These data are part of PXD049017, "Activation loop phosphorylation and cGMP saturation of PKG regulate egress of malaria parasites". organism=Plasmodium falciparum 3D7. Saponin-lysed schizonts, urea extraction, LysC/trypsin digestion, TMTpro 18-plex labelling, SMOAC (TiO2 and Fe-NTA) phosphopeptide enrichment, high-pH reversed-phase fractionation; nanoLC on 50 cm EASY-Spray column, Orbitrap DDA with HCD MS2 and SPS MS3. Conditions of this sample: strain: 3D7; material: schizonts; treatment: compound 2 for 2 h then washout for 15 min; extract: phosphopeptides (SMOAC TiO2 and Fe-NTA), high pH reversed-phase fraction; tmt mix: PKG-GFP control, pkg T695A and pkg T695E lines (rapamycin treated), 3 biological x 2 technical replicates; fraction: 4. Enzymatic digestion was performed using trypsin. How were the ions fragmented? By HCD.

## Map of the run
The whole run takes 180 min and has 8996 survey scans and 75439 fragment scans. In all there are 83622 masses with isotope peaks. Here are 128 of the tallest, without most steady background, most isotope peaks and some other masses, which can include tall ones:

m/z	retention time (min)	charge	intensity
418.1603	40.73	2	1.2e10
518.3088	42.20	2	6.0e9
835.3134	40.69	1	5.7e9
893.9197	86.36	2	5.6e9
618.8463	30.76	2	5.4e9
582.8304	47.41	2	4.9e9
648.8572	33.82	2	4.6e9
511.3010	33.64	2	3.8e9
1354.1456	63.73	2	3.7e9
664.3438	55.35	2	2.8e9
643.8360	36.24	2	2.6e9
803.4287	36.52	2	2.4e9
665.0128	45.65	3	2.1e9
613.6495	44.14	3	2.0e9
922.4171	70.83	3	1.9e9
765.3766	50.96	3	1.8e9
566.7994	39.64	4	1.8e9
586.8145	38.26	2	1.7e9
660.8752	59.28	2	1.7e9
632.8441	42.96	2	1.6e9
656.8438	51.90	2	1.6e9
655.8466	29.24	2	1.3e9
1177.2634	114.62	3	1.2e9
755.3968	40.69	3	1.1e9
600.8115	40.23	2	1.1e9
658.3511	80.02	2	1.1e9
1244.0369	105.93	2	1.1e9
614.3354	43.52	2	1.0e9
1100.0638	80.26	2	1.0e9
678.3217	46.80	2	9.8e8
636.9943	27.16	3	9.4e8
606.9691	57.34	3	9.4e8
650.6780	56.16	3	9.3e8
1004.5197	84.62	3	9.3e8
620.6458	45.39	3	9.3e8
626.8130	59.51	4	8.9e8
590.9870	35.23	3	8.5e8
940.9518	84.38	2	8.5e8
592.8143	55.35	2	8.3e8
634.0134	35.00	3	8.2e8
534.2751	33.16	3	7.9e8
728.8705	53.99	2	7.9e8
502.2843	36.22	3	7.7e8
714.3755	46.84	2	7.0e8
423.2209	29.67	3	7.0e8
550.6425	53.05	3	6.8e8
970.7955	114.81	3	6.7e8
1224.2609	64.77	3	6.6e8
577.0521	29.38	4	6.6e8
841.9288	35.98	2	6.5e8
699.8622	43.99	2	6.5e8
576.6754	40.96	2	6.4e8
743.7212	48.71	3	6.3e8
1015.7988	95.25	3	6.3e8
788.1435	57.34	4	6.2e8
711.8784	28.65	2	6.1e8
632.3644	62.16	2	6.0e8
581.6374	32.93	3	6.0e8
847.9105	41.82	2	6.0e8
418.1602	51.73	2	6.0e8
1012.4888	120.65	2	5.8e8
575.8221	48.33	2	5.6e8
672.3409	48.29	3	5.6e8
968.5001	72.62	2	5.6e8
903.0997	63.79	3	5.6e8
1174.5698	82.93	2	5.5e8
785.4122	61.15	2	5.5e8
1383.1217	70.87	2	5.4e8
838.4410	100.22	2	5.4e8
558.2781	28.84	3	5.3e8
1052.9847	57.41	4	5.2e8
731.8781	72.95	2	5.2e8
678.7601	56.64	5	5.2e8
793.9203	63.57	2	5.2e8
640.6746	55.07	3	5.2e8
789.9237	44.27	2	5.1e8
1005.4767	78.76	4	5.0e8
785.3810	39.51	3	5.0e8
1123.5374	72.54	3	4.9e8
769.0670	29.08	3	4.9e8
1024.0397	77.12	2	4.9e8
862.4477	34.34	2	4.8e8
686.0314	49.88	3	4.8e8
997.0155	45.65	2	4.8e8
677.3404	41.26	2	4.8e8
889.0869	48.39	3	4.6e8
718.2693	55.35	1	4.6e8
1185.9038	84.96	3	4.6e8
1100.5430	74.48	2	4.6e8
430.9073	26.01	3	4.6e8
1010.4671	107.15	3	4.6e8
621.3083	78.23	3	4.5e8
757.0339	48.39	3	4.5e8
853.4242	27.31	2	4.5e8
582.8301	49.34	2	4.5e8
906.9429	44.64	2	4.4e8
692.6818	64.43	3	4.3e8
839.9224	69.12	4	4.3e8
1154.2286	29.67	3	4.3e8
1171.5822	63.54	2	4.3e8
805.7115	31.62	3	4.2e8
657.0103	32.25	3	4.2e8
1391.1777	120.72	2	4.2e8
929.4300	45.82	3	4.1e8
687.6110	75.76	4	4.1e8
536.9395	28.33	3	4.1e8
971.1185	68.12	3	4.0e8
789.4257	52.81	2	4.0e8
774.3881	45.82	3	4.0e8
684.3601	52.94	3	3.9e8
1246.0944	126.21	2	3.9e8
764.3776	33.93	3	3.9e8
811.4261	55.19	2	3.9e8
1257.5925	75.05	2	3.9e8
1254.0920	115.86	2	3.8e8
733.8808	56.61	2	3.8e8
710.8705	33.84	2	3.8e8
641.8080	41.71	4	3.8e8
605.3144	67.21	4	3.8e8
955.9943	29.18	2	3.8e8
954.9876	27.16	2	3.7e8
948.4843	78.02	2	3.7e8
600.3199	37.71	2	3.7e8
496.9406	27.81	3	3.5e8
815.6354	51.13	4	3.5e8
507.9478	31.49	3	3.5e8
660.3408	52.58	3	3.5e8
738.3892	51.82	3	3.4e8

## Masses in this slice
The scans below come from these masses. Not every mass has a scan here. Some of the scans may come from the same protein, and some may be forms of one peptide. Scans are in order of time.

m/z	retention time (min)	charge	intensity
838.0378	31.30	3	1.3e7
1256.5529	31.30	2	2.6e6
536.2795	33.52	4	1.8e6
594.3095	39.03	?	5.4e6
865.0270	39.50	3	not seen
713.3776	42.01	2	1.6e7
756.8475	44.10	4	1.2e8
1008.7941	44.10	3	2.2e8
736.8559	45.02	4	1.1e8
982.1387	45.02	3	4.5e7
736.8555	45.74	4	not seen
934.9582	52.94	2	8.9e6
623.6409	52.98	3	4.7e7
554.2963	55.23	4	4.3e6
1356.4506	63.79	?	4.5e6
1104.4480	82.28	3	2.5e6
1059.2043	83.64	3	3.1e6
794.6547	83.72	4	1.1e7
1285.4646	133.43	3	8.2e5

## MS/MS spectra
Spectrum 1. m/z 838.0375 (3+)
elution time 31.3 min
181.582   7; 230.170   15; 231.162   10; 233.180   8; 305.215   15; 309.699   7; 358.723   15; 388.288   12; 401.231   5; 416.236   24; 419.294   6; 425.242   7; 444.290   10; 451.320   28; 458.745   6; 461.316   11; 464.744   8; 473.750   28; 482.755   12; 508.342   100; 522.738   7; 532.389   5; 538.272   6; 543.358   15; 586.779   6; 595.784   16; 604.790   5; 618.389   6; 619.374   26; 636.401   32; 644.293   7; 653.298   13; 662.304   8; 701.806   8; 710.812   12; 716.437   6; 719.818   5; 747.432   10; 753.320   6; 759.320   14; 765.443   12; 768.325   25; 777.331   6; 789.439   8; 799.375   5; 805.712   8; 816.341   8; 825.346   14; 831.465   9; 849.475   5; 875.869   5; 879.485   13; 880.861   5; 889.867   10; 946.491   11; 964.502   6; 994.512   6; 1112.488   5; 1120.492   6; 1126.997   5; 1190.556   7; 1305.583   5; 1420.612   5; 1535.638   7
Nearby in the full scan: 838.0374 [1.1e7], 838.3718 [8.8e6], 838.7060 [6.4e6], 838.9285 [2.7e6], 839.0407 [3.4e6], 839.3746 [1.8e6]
Assigned peaks: {"451.320": "y_1 +K(+304.21)", "508.342": "y_2 +G", "636.401": "y_3 +Q", "765.443": "y_4 +E", "879.485": "y_5 +N", "994.512": "y_6 +D", "461.316": "b_1 +(+304.21)-R", "231.162": "b_1^2+", "522.738": "b_6^2+", "618.389": "y_3-H2O", "619.374": "y_3-NH3", "747.432": "y_4-H2O", "543.358": "b_2-NH3", "716.437": "b_4-H3PO4", "358.723": "b_4-H3PO4^2+", "831.465": "b_5-H3PO4", "416.236": "b_5-H3PO4^2+", "946.491": "b_6-H3PO4", "473.750": "b_6-H3PO4^2+", "538.272": "b_7-H3PO4^2+", "1190.556": "b_8-H3PO4", "595.784": "b_8-H3PO4^2+", "1305.583": "b_9-H3PO4", "653.298": "b_9-H3PO4^2+", "1420.612": "b_10-H3PO4", "710.812": "b_10-H3PO4^2+", "1535.638": "b_11-H3PO4", "768.325": "b_11-H3PO4^2+", "825.346": "b_12-H3PO4^2+", "889.867": "b_13-H3PO4^2+", "532.389": "a_2", "305.215": "tag ion"}
Putative peptide: (+304.21)-RVSS(+79.97)DDEDDDDNEQGK(+304.21) (85%); alternatively (+304.21)-RVS(+79.97)SDDEDDDDNEQGK(+304.21) (10%)
Same sequence; the site is what is uncertain.
Protein: Translocation protein SEC63, putative (PF3D7_1318800, Q8IEC8)

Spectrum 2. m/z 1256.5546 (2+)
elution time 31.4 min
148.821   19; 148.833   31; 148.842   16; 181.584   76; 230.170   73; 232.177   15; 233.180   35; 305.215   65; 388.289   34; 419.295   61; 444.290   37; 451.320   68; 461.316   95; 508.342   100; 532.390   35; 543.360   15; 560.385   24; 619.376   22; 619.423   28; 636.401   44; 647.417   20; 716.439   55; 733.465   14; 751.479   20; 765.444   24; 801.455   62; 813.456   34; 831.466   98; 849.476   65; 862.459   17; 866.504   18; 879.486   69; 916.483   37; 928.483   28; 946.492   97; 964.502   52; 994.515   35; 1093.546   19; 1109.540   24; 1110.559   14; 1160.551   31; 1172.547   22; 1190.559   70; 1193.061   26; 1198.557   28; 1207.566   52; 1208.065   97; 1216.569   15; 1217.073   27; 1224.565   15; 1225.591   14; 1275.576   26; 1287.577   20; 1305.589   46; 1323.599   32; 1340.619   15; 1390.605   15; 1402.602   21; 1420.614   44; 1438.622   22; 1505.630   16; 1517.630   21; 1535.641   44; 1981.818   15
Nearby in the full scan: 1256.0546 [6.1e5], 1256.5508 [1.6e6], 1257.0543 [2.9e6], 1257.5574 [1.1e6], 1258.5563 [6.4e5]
The same neutral mass as scan 1, in a different charge state and at about the same time. The peaks in common include scan 1's b_1, y_1, y_2, y_3, y_4, y_5 and y_6.
Assigned peaks: {"451.320": "y_1 +K(+304.21)", "508.342": "y_2 +G", "636.401": "y_3 +Q", "765.444": "y_4 +E", "879.486": "y_5 +N", "994.515": "y_6 +D", "1109.540": "y_7 +D", "1224.565": "y_8 +D", "461.316": "b_1 +(+304.21)-R", "560.385": "b_2 +V", "647.417": "b_3 +S", "619.376": "y_3-NH3", "862.459": "y_5-NH3", "543.360": "b_2-NH3", "716.439": "b_4-H3PO4", "831.466": "b_5-H3PO4", "946.492": "b_6-H3PO4", "1190.559": "b_8-H3PO4", "1305.589": "b_9-H3PO4", "1420.614": "b_10-H3PO4", "1535.641": "b_11-H3PO4", "532.390": "a_2", "619.423": "a_3", "1207.566": "precursor-H3PO4^2+", "305.215": "tag ion", "1208.065": "precursor-H3PO4^2+ isotope"}
Putative peptide: (+304.21)-RVSS(+79.97)DDEDDDDNEQGK(+304.21) (95%)
Protein: Translocation protein SEC63, putative (PF3D7_1318800, Q8IEC8)

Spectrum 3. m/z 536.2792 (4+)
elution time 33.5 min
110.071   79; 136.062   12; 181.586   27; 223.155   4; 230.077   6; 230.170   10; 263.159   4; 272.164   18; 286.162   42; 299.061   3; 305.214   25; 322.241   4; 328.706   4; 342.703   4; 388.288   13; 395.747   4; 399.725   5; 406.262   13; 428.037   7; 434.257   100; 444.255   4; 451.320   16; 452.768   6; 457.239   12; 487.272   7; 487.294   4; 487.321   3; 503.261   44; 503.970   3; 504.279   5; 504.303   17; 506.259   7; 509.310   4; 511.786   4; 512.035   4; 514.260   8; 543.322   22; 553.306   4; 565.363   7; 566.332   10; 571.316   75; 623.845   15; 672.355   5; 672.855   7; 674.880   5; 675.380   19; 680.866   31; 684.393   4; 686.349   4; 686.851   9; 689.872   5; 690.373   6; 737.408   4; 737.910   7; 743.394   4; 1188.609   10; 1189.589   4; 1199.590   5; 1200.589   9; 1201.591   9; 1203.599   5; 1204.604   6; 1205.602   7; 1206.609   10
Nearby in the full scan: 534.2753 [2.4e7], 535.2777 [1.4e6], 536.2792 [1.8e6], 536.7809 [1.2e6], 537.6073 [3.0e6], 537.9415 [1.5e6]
Assigned peaks: {"451.320": "y_1 +K(+304.21)", "565.363": "y_2 +N", "434.257": "b_1 +(+304.21)-E", "571.316": "b_2 +H", "286.162": "b_2^2+", "342.703": "b_3^2+ +I", "399.725": "b_4^2+ +N", "457.239": "b_5^2+ +D", "514.260": "b_6^2+ +N", "395.747": "y_4-H3PO4^2+", "452.768": "y_5-H3PO4^2+", "509.310": "y_6-H3PO4^2+", "566.332": "y_7-H3PO4^2+", "623.845": "y_8-H3PO4^2+", "680.866": "y_9-H3PO4^2+", "737.408": "y_10-H3PO4^2+", "553.306": "b_2-H2O", "406.262": "a_1", "543.322": "a_2", "511.786": "precursor-H3PO4^4+", "230.077": "ND internal", "110.071": "imm. H", "305.214": "tag ion", "512.035": "precursor-H3PO4^4+ isotope"}
Putative peptide: (+304.21)-EHINDNINS(+79.97)RNK(+304.21) (99%)
Protein: Uncharacterized protein (PF3D7_1310400, Q8IEL1)

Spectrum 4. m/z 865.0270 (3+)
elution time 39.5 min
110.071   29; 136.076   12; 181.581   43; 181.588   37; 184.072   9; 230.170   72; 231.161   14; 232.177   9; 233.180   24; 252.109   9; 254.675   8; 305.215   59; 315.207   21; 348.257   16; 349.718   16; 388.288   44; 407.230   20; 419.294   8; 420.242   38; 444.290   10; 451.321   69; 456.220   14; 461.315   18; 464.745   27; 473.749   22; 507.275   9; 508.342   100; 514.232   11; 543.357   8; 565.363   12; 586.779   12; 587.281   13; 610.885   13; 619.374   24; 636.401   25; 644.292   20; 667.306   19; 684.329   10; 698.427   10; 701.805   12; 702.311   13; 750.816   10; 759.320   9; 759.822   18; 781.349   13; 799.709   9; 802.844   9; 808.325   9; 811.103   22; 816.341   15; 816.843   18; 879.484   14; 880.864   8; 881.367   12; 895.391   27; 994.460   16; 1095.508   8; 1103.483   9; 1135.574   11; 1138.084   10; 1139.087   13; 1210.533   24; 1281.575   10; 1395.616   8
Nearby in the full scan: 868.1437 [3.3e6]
Assigned peaks: {"451.321": "y_1 +K(+304.21)", "508.342": "y_2 +G", "254.675": "y_2^2+", "636.401": "y_3 +Q", "879.484": "y_5 +NE", "461.315": "b_1 +(+304.21)-R", "231.161": "b_1^2+", "619.374": "y_3-NH3", "543.357": "b_2-NH3", "315.207": "b_3-H3PO4^2+", "456.220": "b_5-H3PO4^2+", "305.215": "tag ion"}
Putative peptide: (+304.21)-RVS(+79.97)S(+79.97)DDEDDDDNEQGK(+304.21) at M+1 (90%)
Protein: Translocation protein SEC63, putative (PF3D7_1318800, Q8IEC8)

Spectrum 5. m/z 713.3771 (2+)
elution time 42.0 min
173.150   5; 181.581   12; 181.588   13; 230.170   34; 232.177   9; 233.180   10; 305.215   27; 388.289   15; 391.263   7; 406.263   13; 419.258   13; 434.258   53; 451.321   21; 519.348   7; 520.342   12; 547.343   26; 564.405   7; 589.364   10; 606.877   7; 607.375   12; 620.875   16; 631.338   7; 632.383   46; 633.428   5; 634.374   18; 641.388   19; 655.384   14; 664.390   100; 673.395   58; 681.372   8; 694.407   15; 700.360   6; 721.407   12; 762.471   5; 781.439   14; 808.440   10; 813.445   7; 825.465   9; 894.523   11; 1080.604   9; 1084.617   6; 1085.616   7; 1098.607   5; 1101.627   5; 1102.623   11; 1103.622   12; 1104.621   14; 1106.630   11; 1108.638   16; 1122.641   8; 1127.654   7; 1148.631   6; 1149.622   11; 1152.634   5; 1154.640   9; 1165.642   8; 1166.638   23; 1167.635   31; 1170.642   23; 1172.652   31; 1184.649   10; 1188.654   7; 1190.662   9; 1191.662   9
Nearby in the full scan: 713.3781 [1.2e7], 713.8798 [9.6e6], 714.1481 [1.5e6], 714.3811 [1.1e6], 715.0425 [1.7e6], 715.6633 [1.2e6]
Assigned peaks: {"434.258": "b_1 +(+304.21)-E", "547.343": "b_2 +I", "634.374": "b_3 +S", "721.407": "b_4 +S", "808.440": "b_5 +S", "620.875": "b_6^2+ +K(+304.21)", "520.342": "y_2-H3PO4", "607.375": "y_3-H3PO4", "694.407": "y_4-H3PO4", "781.439": "y_5-H3PO4", "894.523": "y_6-H3PO4", "406.263": "a_1", "519.348": "a_2", "664.390": "precursor-H3PO4^2+", "305.215": "tag ion"}
Putative peptide: (+304.21)-EISSSK(+304.21)S(+79.97) (99%)
Protein: GPN-loop GTPase 1 (PF3D7_1201500, Q8I630)

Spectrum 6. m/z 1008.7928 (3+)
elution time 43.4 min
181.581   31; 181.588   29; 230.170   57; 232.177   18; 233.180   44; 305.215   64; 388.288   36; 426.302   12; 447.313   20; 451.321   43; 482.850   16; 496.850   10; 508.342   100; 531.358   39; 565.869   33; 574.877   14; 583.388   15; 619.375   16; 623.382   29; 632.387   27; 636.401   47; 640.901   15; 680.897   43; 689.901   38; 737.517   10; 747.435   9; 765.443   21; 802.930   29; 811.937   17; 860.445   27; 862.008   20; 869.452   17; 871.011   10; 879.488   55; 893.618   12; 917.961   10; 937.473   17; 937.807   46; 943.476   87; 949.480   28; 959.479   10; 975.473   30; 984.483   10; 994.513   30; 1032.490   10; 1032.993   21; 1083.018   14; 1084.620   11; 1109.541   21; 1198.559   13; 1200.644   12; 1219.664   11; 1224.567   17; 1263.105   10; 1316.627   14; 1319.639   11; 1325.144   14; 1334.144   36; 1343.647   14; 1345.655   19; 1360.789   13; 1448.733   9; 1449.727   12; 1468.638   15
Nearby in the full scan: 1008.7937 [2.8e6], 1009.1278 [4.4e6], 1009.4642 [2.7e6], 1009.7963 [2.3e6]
Relative to scan 2, this peptide measures about 512.26 Da heavier. Shared peaks include that scan's y_1, y_2, y_3, y_4, y_5, y_6, y_7 and y_8.
Assigned peaks: {"451.321": "y_1 +K(+304.21)", "508.342": "y_2 +G", "636.401": "y_3 +Q", "765.443": "y_4 +E", "879.488": "y_5 +N", "994.513": "y_6 +D", "1109.541": "y_7 +D", "1224.567": "y_8 +D", "1468.638": "y_10 +ED", "737.517": "b_1 +(+304.21)-K(+304.21)", "893.618": "b_2 +R", "447.313": "b_2^2+", "496.850": "b_3^2+ +V", "619.375": "y_3-NH3", "747.435": "y_4-H2O", "531.358": "b_4-H3PO4^2+", "305.215": "tag ion"}
Putative peptide: (+304.21)-K(+304.21)RVS(+79.97)S(+79.97)DDEDDDDNEQGK(+304.21) (99%)
Protein: Translocation protein SEC63, putative (PF3D7_1318800, Q8IEC8)

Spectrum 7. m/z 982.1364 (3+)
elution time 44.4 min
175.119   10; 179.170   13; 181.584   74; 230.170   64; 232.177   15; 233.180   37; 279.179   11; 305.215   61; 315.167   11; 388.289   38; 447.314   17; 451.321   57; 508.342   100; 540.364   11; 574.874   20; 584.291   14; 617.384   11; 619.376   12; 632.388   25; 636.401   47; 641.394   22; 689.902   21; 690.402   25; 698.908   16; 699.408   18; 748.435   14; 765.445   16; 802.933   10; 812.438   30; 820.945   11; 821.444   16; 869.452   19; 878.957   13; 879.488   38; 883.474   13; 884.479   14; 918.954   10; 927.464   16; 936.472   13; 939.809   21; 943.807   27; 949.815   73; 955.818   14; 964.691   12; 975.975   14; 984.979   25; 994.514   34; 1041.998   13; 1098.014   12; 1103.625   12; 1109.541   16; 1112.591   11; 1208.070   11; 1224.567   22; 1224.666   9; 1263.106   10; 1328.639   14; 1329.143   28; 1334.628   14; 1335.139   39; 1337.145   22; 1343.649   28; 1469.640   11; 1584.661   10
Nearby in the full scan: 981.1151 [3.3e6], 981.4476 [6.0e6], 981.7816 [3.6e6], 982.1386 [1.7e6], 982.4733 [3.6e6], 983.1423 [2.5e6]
Relative to scan 6, this peptide measures about 79.97 Da lighter. Recurring here: scan 6's y_1, y_2, y_3, y_4, y_5, y_6, y_7 and y_8.
Assigned peaks: {"451.321": "y_1 +K(+304.21)", "508.342": "y_2 +G", "636.401": "y_3 +Q", "765.445": "y_4 +E", "879.488": "y_5 +N", "994.514": "y_6 +D", "1109.541": "y_7 +D", "1224.567": "y_8 +D", "447.314": "b_2^2+ +(+304.21)-K(+304.21)R", "540.364": "b_4^2+ +VS", "619.376": "y_3-NH3", "574.874": "b_5-H3PO4^2+", "632.388": "b_6-H3PO4^2+", "689.902": "b_7-H3PO4^2+", "869.452": "b_10-H3PO4^2+", "964.691": "a_3", "305.215": "tag ion", "690.402": "b_7-H3PO4^2+ isotope"}
Putative peptide: (+304.21)-K(+304.21)RVSS(+79.97)DDEDDDDNEQGK(+304.21) (98%)
Protein: Translocation protein SEC63, putative (PF3D7_1318800, Q8IEC8)

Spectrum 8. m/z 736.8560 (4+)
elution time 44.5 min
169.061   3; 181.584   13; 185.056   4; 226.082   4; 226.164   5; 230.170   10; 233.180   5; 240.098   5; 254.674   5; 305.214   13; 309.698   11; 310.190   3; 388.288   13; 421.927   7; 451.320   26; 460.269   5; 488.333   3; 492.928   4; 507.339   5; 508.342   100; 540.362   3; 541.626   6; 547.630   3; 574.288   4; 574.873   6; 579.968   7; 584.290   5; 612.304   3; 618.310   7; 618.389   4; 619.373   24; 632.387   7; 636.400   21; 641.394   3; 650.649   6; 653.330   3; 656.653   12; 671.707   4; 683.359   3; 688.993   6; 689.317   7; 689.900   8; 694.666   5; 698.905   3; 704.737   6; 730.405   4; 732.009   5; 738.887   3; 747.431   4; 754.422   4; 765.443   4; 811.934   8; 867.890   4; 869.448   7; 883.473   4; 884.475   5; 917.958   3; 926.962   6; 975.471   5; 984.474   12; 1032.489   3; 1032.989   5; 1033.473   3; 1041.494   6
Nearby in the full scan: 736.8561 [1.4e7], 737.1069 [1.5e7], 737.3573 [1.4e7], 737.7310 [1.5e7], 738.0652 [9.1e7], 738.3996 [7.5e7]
Same neutral mass as scan 7, in a different charge state and at about the same time. Shared peaks include scan 7's b_4^2+, y_1, y_2, y_3 and y_4.
Assigned peaks: {"451.320": "y_1 +K(+304.21)", "226.164": "y_1^2+", "508.342": "y_2 +G", "254.674": "y_2^2+", "636.400": "y_3 +Q", "765.443": "y_4 +E", "540.362": "b_4^2+", "738.887": "b_7^2+ +S(+79.97)DD", "492.928": "b_7^3+", "574.288": "b_9^3+ +ED", "1033.473": "b_12^2+ +DDD", "689.317": "b_12^3+", "618.389": "y_3-H2O", "619.373": "y_3-NH3", "310.190": "y_3-NH3^2+", "747.431": "y_4-H2O", "488.333": "b_3-NH3^2+", "574.873": "b_5-H3PO4^2+", "632.387": "b_6-H3PO4^2+", "689.900": "b_7-H3PO4^2+", "754.422": "b_8-H3PO4^2+", "811.934": "b_9-H3PO4^2+", "869.448": "b_10-H3PO4^2+", "926.962": "b_11-H3PO4^2+", "984.474": "b_12-H3PO4^2+", "1041.494": "b_13-H3PO4^2+", "305.214": "tag ion"}
Putative peptide: (+304.21)-K(+304.21)RVSS(+79.97)DDEDDDDNEQGK(+304.21) (90%); alternatively (+304.21)-K(+304.21)RVS(+79.97)SDDEDDDDNEQGK(+304.21) (10%)
Same sequence; the site is what is uncertain.
Protein: Translocation protein SEC63, putative (PF3D7_1318800, Q8IEC8)

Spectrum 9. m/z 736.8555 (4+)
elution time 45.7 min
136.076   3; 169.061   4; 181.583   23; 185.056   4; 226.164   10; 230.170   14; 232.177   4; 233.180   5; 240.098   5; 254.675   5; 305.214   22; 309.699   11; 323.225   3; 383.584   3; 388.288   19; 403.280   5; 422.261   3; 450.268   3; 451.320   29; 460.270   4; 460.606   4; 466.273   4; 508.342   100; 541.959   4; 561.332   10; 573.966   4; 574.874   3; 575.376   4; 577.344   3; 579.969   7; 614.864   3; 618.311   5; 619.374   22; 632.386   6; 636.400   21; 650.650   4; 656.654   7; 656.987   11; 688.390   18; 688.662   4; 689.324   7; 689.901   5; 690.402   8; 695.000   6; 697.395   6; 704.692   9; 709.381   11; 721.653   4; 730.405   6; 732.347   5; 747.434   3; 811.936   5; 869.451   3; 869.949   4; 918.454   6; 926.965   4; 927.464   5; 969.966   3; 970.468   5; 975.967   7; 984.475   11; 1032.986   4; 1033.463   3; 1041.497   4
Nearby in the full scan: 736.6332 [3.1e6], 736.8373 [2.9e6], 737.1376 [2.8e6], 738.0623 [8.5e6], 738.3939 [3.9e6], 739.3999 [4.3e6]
Same precursor as scan 8. Recurring here: scan 8's b_12^2+, y_1, y_1^2+, y_2, y_2^2+ and y_3.
Assigned peaks: {"451.320": "y_1 +K(+304.21)", "226.164": "y_1^2+", "508.342": "y_2 +G", "254.675": "y_2^2+", "636.400": "y_3 +Q", "1033.463": "b_12^2+", "619.374": "y_3-NH3", "747.434": "y_4-H2O", "574.874": "b_5-H3PO4^2+", "614.864": "b_5-H2O^2+", "632.386": "b_6-H3PO4^2+", "689.901": "b_7-H3PO4^2+", "811.936": "b_9-H3PO4^2+", "869.451": "b_10-H3PO4^2+", "926.965": "b_11-H3PO4^2+", "984.475": "b_12-H3PO4^2+", "1041.497": "b_13-H3PO4^2+", "732.347": "precursor-H2O^4+", "305.214": "tag ion", "575.376": "b_5-H3PO4^2+ isotope", "869.949": "b_10-H3PO4^2+ isotope", "927.464": "b_11-H3PO4^2+ isotope"}
Putative peptide: (+304.21)-K(+304.21)RVSS(+79.97)DDEDDDDNEQGK(+304.21) (60%); alternatively (+304.21)-K(+304.21)RVS(+79.97)SDDEDDDDNEQGK(+304.21) (35%)
Same sequence; the site is what is uncertain.
Protein: Translocation protein SEC63, putative (PF3D7_1318800, Q8IEC8)

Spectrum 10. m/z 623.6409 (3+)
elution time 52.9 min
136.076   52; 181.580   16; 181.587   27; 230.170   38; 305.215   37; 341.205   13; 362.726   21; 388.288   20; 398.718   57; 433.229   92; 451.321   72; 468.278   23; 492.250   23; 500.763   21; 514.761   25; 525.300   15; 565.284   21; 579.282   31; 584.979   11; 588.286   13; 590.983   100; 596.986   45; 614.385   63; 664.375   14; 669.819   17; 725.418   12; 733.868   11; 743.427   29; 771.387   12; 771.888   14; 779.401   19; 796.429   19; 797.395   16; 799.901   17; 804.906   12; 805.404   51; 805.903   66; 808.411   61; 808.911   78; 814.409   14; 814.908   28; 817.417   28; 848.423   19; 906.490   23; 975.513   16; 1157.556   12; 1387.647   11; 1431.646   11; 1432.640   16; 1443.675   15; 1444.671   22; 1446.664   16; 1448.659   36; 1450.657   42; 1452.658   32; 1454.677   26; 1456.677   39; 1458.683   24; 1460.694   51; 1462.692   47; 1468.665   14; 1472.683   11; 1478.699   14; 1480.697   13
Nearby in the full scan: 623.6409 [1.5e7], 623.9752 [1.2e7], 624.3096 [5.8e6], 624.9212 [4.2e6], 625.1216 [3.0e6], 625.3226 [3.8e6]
Assigned peaks: {"451.321": "y_1 +K(+304.21)", "614.385": "y_2 +Y", "743.427": "y_3 +E", "906.490": "y_4 +Y", "468.278": "b_1 +(+304.21)-Y", "525.300": "b_2 +G", "341.205": "b_3^2+ +R", "796.429": "b_4 +D", "398.718": "b_4^2+", "725.418": "y_3-H2O", "975.513": "y_5-H3PO4", "664.375": "b_3-NH3", "779.401": "b_4-NH3", "433.229": "b_5-H3PO4^2+", "514.761": "b_6-H3PO4^2+", "1157.556": "b_7-H3PO4", "579.282": "b_7-H3PO4^2+", "590.983": "precursor-H3PO4^3+", "136.076": "imm. Y", "305.215": "tag ion"}
Putative peptide: (+304.21)-YGRDS(+79.97)YEYK(+304.21) (99%)
Protein: Uncharacterized protein (PF3D7_1310400, Q8IEL1)

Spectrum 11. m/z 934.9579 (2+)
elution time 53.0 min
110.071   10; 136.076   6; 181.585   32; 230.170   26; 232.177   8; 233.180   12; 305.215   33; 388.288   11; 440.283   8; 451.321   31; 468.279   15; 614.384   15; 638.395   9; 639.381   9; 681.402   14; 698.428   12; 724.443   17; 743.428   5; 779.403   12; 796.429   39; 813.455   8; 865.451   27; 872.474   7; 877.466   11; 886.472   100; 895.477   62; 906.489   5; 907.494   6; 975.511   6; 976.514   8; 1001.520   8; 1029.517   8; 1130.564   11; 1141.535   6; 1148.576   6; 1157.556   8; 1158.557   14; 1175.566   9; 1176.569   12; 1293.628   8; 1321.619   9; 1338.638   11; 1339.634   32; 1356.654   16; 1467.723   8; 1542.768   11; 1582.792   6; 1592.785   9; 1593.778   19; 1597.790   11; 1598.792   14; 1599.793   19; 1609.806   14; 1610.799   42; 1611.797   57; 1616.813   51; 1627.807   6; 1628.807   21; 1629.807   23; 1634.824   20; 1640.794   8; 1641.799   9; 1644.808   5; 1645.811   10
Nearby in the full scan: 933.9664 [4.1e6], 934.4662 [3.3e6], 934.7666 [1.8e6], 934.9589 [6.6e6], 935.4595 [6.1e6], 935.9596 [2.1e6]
Same neutral mass as scan 10, at another charge and at about the same time. Recurring here: scan 10's b_1, b_4, y_1, y_2, y_3 and y_4.
Assigned peaks: {"451.321": "y_1 +K(+304.21)", "614.384": "y_2 +Y", "743.428": "y_3 +E", "906.489": "y_4 +Y", "468.279": "b_1 +(+304.21)-Y", "681.402": "b_3 +GR", "796.429": "b_4 +D", "975.511": "y_5-H3PO4", "779.403": "b_4-NH3", "865.451": "b_5-H3PO4", "1157.556": "b_7-H3PO4", "440.283": "a_1", "136.076": "imm. Y", "305.215": "tag ion", "976.514": "y_5-H3PO4 isotope"}
Putative peptide: (+304.21)-YGRDS(+79.97)YEYK(+304.21) (99%)
Protein: Uncharacterized protein (PF3D7_1310400, Q8IEL1)

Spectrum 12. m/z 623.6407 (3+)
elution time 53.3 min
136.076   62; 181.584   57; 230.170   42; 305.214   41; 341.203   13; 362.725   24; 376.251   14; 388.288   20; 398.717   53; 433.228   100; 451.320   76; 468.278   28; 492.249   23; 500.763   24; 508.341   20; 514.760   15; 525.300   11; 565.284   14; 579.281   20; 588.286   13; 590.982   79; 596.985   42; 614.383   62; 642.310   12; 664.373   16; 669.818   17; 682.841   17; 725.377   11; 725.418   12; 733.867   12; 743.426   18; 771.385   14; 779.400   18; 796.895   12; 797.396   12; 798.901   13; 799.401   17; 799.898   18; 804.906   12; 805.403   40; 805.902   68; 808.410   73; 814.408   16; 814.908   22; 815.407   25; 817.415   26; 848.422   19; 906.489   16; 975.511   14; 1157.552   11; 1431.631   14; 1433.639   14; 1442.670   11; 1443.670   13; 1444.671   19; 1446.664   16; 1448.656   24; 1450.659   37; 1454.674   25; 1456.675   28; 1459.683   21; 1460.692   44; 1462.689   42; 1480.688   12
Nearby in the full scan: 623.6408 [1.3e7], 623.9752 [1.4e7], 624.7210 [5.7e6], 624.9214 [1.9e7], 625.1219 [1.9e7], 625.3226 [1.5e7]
Same precursor as scan 10 and at about the same time. Recurring here: that scan's b_1, b_2, b_3^2+, b_4^2+, y_1, y_2, y_3 and y_4.
Assigned peaks: {"451.320": "y_1 +K(+304.21)", "614.383": "y_2 +Y", "743.426": "y_3 +E", "906.489": "y_4 +Y", "468.278": "b_1 +(+304.21)-Y", "525.300": "b_2 +G", "341.203": "b_3^2+ +R", "398.717": "b_4^2+ +D", "725.418": "y_3-H2O", "975.511": "y_5-H3PO4", "664.373": "b_3-NH3", "779.400": "b_4-NH3", "433.228": "b_5-H3PO4^2+", "514.760": "b_6-H3PO4^2+", "1157.552": "b_7-H3PO4", "579.281": "b_7-H3PO4^2+", "590.982": "precursor-H3PO4^3+", "136.076": "imm. Y", "305.214": "tag ion"}
Putative peptide: (+304.21)-YGRDS(+79.97)YEYK(+304.21) (99%)
Protein: Uncharacterized protein (PF3D7_1310400, Q8IEL1)

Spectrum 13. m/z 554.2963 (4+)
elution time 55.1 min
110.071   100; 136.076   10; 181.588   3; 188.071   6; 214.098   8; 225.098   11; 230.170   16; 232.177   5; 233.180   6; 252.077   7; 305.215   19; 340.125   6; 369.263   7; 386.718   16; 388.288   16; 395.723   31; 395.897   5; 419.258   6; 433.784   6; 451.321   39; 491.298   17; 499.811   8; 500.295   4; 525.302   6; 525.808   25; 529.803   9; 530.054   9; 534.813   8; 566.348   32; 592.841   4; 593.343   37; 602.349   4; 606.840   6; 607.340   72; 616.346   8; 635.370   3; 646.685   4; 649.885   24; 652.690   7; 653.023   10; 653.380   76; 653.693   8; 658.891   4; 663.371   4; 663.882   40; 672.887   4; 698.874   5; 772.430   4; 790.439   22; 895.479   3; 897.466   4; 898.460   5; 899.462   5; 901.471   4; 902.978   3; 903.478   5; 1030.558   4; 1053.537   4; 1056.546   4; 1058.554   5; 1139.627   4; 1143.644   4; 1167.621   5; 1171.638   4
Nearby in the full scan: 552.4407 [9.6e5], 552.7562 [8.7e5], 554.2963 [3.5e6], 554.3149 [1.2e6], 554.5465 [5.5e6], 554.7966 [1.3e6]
Assigned peaks: {"451.321": "y_1 +K(+304.21)", "566.348": "y_2 +D", "653.380": "y_3 +S", "790.439": "y_4 +H", "395.723": "y_4^2+", "369.263": "b_1^2+ +(+304.21)-K(+304.21)", "433.784": "b_2^2+ +E", "491.298": "b_3^2+ +D", "635.370": "y_3-H2O", "772.430": "y_4-H2O", "386.718": "y_4-H2O^2+", "525.808": "b_4-H3PO4^2+", "607.340": "b_5-H3PO4^2+", "663.882": "b_6-H3PO4^2+", "529.803": "precursor-H3PO4^4+", "225.098": "HS internal", "340.125": "HSD internal", "110.071": "imm. H", "136.076": "imm. Y", "305.215": "tag ion", "530.054": "precursor-H3PO4^4+ isotope"}
Putative peptide: (+304.21)-K(+304.21)EDS(+79.97)YIHSDK(+304.21) (99%)
Protein: Uncharacterized protein (PF3D7_1310400, Q8IEL1)

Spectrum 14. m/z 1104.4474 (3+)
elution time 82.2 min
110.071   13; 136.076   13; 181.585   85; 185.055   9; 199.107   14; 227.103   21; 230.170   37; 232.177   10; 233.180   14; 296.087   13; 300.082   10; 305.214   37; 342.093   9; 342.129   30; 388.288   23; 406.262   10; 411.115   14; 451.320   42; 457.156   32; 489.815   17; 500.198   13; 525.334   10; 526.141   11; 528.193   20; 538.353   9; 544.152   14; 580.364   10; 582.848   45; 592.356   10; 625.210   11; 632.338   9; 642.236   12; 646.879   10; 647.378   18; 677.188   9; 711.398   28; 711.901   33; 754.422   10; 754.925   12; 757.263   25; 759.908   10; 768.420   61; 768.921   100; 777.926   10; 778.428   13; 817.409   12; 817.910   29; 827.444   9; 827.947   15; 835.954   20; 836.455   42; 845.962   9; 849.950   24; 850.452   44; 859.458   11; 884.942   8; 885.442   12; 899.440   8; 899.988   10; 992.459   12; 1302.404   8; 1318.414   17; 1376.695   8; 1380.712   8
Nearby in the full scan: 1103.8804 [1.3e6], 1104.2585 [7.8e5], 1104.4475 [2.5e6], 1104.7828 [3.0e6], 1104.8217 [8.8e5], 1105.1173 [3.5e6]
Assigned peaks: {"406.262": "b_1 +(+304.21)-T", "817.409": "b_9^2+", "677.188": "y_6-H3PO4", "1318.414": "y_12-H3PO4", "489.815": "b_4-H3PO4^2+", "525.334": "b_5-H3PO4^2+", "582.848": "b_6-H3PO4^2+", "646.879": "b_7-H3PO4^2+", "711.398": "b_8-H3PO4^2+", "768.420": "b_9-H3PO4^2+", "849.950": "b_10-H3PO4^2+", "342.129": "PED internal", "457.156": "PEDD internal", "528.193": "PEDDA internal", "642.236": "PEDDAN internal", "136.076": "imm. Y", "305.214": "tag ion", "711.901": "b_8-H3PO4^2+ isotope", "768.921": "b_9-H3PO4^2+ isotope", "850.452": "b_10-H3PO4^2+ isotope"}
Putative peptide: (+304.21)-TK(+304.21)AS(+79.97)ADQENYVPEDDANDES(+79.97)DDD (85%)
Protein: Translocation protein SEC63, putative (PF3D7_1318800, Q8IEC8)

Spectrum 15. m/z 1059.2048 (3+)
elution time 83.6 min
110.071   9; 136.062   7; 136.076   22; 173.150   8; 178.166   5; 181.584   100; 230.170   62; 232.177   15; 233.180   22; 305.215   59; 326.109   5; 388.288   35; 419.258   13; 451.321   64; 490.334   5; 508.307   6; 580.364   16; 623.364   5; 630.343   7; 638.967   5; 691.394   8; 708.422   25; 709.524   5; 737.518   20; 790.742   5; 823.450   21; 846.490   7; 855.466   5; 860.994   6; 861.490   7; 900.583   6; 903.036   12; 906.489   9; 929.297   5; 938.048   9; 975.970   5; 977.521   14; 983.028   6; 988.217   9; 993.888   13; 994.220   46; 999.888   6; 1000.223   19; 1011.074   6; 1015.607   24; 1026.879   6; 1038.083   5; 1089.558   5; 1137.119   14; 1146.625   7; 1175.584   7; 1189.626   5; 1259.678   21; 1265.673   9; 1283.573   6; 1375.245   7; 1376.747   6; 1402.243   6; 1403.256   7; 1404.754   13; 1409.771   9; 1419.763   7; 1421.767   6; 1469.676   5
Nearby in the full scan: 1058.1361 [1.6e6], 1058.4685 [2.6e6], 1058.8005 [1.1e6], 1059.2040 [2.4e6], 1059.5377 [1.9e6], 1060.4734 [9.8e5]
Assigned peaks: {"451.321": "y_1 +K(+304.21)", "580.364": "y_2 +E", "708.422": "y_3 +Q", "823.450": "y_4 +D", "737.518": "b_1 +(+304.21)-K(+304.21)", "900.583": "b_2 +Y", "1015.607": "b_3 +D", "508.307": "b_3^2+", "1259.678": "b_5 +ED", "630.343": "b_5^2+", "846.490": "b_6^2+ +K(+304.21)", "903.036": "b_7^2+ +L", "691.394": "y_3-NH3", "906.489": "y_5-H3PO4", "977.521": "y_6-H3PO4", "709.524": "a_1", "136.076": "imm. Y", "305.215": "tag ion"}
Putative peptide: (+304.21)-K(+304.21)YDEDK(+304.21)LS(+79.97)EAT(+79.97)DQEK(+304.21) (99%)
Protein: Uncharacterized protein (PF3D7_1310400, Q8IEL1)

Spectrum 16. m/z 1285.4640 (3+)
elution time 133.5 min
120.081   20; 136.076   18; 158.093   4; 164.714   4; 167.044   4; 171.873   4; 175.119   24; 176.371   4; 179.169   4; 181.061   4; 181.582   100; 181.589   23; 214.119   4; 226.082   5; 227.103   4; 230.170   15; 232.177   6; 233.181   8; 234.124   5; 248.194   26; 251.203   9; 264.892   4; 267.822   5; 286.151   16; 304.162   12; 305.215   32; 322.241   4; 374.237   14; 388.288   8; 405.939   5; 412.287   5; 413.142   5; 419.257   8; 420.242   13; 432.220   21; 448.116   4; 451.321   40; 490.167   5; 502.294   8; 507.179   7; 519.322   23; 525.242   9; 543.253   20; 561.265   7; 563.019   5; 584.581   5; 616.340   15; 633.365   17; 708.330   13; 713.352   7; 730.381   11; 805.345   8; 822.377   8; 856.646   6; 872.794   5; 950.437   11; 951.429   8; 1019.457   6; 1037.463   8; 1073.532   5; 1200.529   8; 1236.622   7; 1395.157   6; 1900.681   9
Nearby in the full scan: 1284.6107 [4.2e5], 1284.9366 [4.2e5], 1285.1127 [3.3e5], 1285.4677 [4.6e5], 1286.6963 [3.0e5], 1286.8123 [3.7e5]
Assigned peaks: no assignments
Putative peptide: unidentified

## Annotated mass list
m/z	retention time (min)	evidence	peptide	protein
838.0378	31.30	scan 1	(+304.21)-RVSS(+79.97)DDEDDDDNEQGK(+304.21) (site uncertain)	Translocation protein SEC63, putative (Q8IEC8)
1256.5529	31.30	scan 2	(+304.21)-RVSS(+79.97)DDEDDDDNEQGK(+304.21)	Translocation protein SEC63, putative (Q8IEC8)
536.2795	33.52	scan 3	(+304.21)-EHINDNINS(+79.97)RNK(+304.21)	Uncharacterized protein (Q8IEL1)
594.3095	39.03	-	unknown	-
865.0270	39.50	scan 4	(+304.21)-RVS(+79.97)S(+79.97)DDEDDDDNEQGK(+304.21) at M+1	Translocation protein SEC63, putative (Q8IEC8)
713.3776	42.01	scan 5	(+304.21)-EISSSK(+304.21)S(+79.97)	GPN-loop GTPase 1 (Q8I630)
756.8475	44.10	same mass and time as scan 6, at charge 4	(+304.21)-K(+304.21)RVS(+79.97)S(+79.97)DDEDDDDNEQGK(+304.21)	Translocation protein SEC63, putative (Q8IEC8)
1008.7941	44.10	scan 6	(+304.21)-K(+304.21)RVS(+79.97)S(+79.97)DDEDDDDNEQGK(+304.21)	Translocation protein SEC63, putative (Q8IEC8)
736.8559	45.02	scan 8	(+304.21)-K(+304.21)RVSS(+79.97)DDEDDDDNEQGK(+304.21) (site uncertain)	Translocation protein SEC63, putative (Q8IEC8)
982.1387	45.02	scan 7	(+304.21)-K(+304.21)RVSS(+79.97)DDEDDDDNEQGK(+304.21)	Translocation protein SEC63, putative (Q8IEC8)
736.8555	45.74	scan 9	(+304.21)-K(+304.21)RVSS(+79.97)DDEDDDDNEQGK(+304.21) (site uncertain)	Translocation protein SEC63, putative (Q8IEC8)
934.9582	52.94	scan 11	(+304.21)-YGRDS(+79.97)YEYK(+304.21)	Uncharacterized protein (Q8IEL1)
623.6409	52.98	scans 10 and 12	(+304.21)-YGRDS(+79.97)YEYK(+304.21)	Uncharacterized protein (Q8IEL1)
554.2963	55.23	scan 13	(+304.21)-K(+304.21)EDS(+79.97)YIHSDK(+304.21)	Uncharacterized protein (Q8IEL1)
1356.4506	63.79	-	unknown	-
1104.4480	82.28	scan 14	(+304.21)-TK(+304.21)AS(+79.97)ADQENYVPEDDANDES(+79.97)DDD	Translocation protein SEC63, putative (Q8IEC8)
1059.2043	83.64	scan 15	(+304.21)-K(+304.21)YDEDK(+304.21)LS(+79.97)EAT(+79.97)DQEK(+304.21)	Uncharacterized protein (Q8IEL1)
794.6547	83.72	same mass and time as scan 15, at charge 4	(+304.21)-K(+304.21)YDEDK(+304.21)LS(+79.97)EAT(+79.97)DQEK(+304.21)	Uncharacterized protein (Q8IEL1)
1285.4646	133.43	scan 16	unknown	-

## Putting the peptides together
- Scans 1, 2, 4, 6, 7, 8, 9 and 14: 3 peptides of Translocation protein SEC63, putative (PF3D7_1318800, Q8IEC8). These scans cover residues 601-617 and 629-651 of its 651 residues.
- Scans 3, 10, 11, 12, 13 and 15: 4 peptides of Uncharacterized protein (PF3D7_1310400, Q8IEL1). These scans cover residues 6-14, 18-27, 29-43 and 86-97 of its 1135 residues.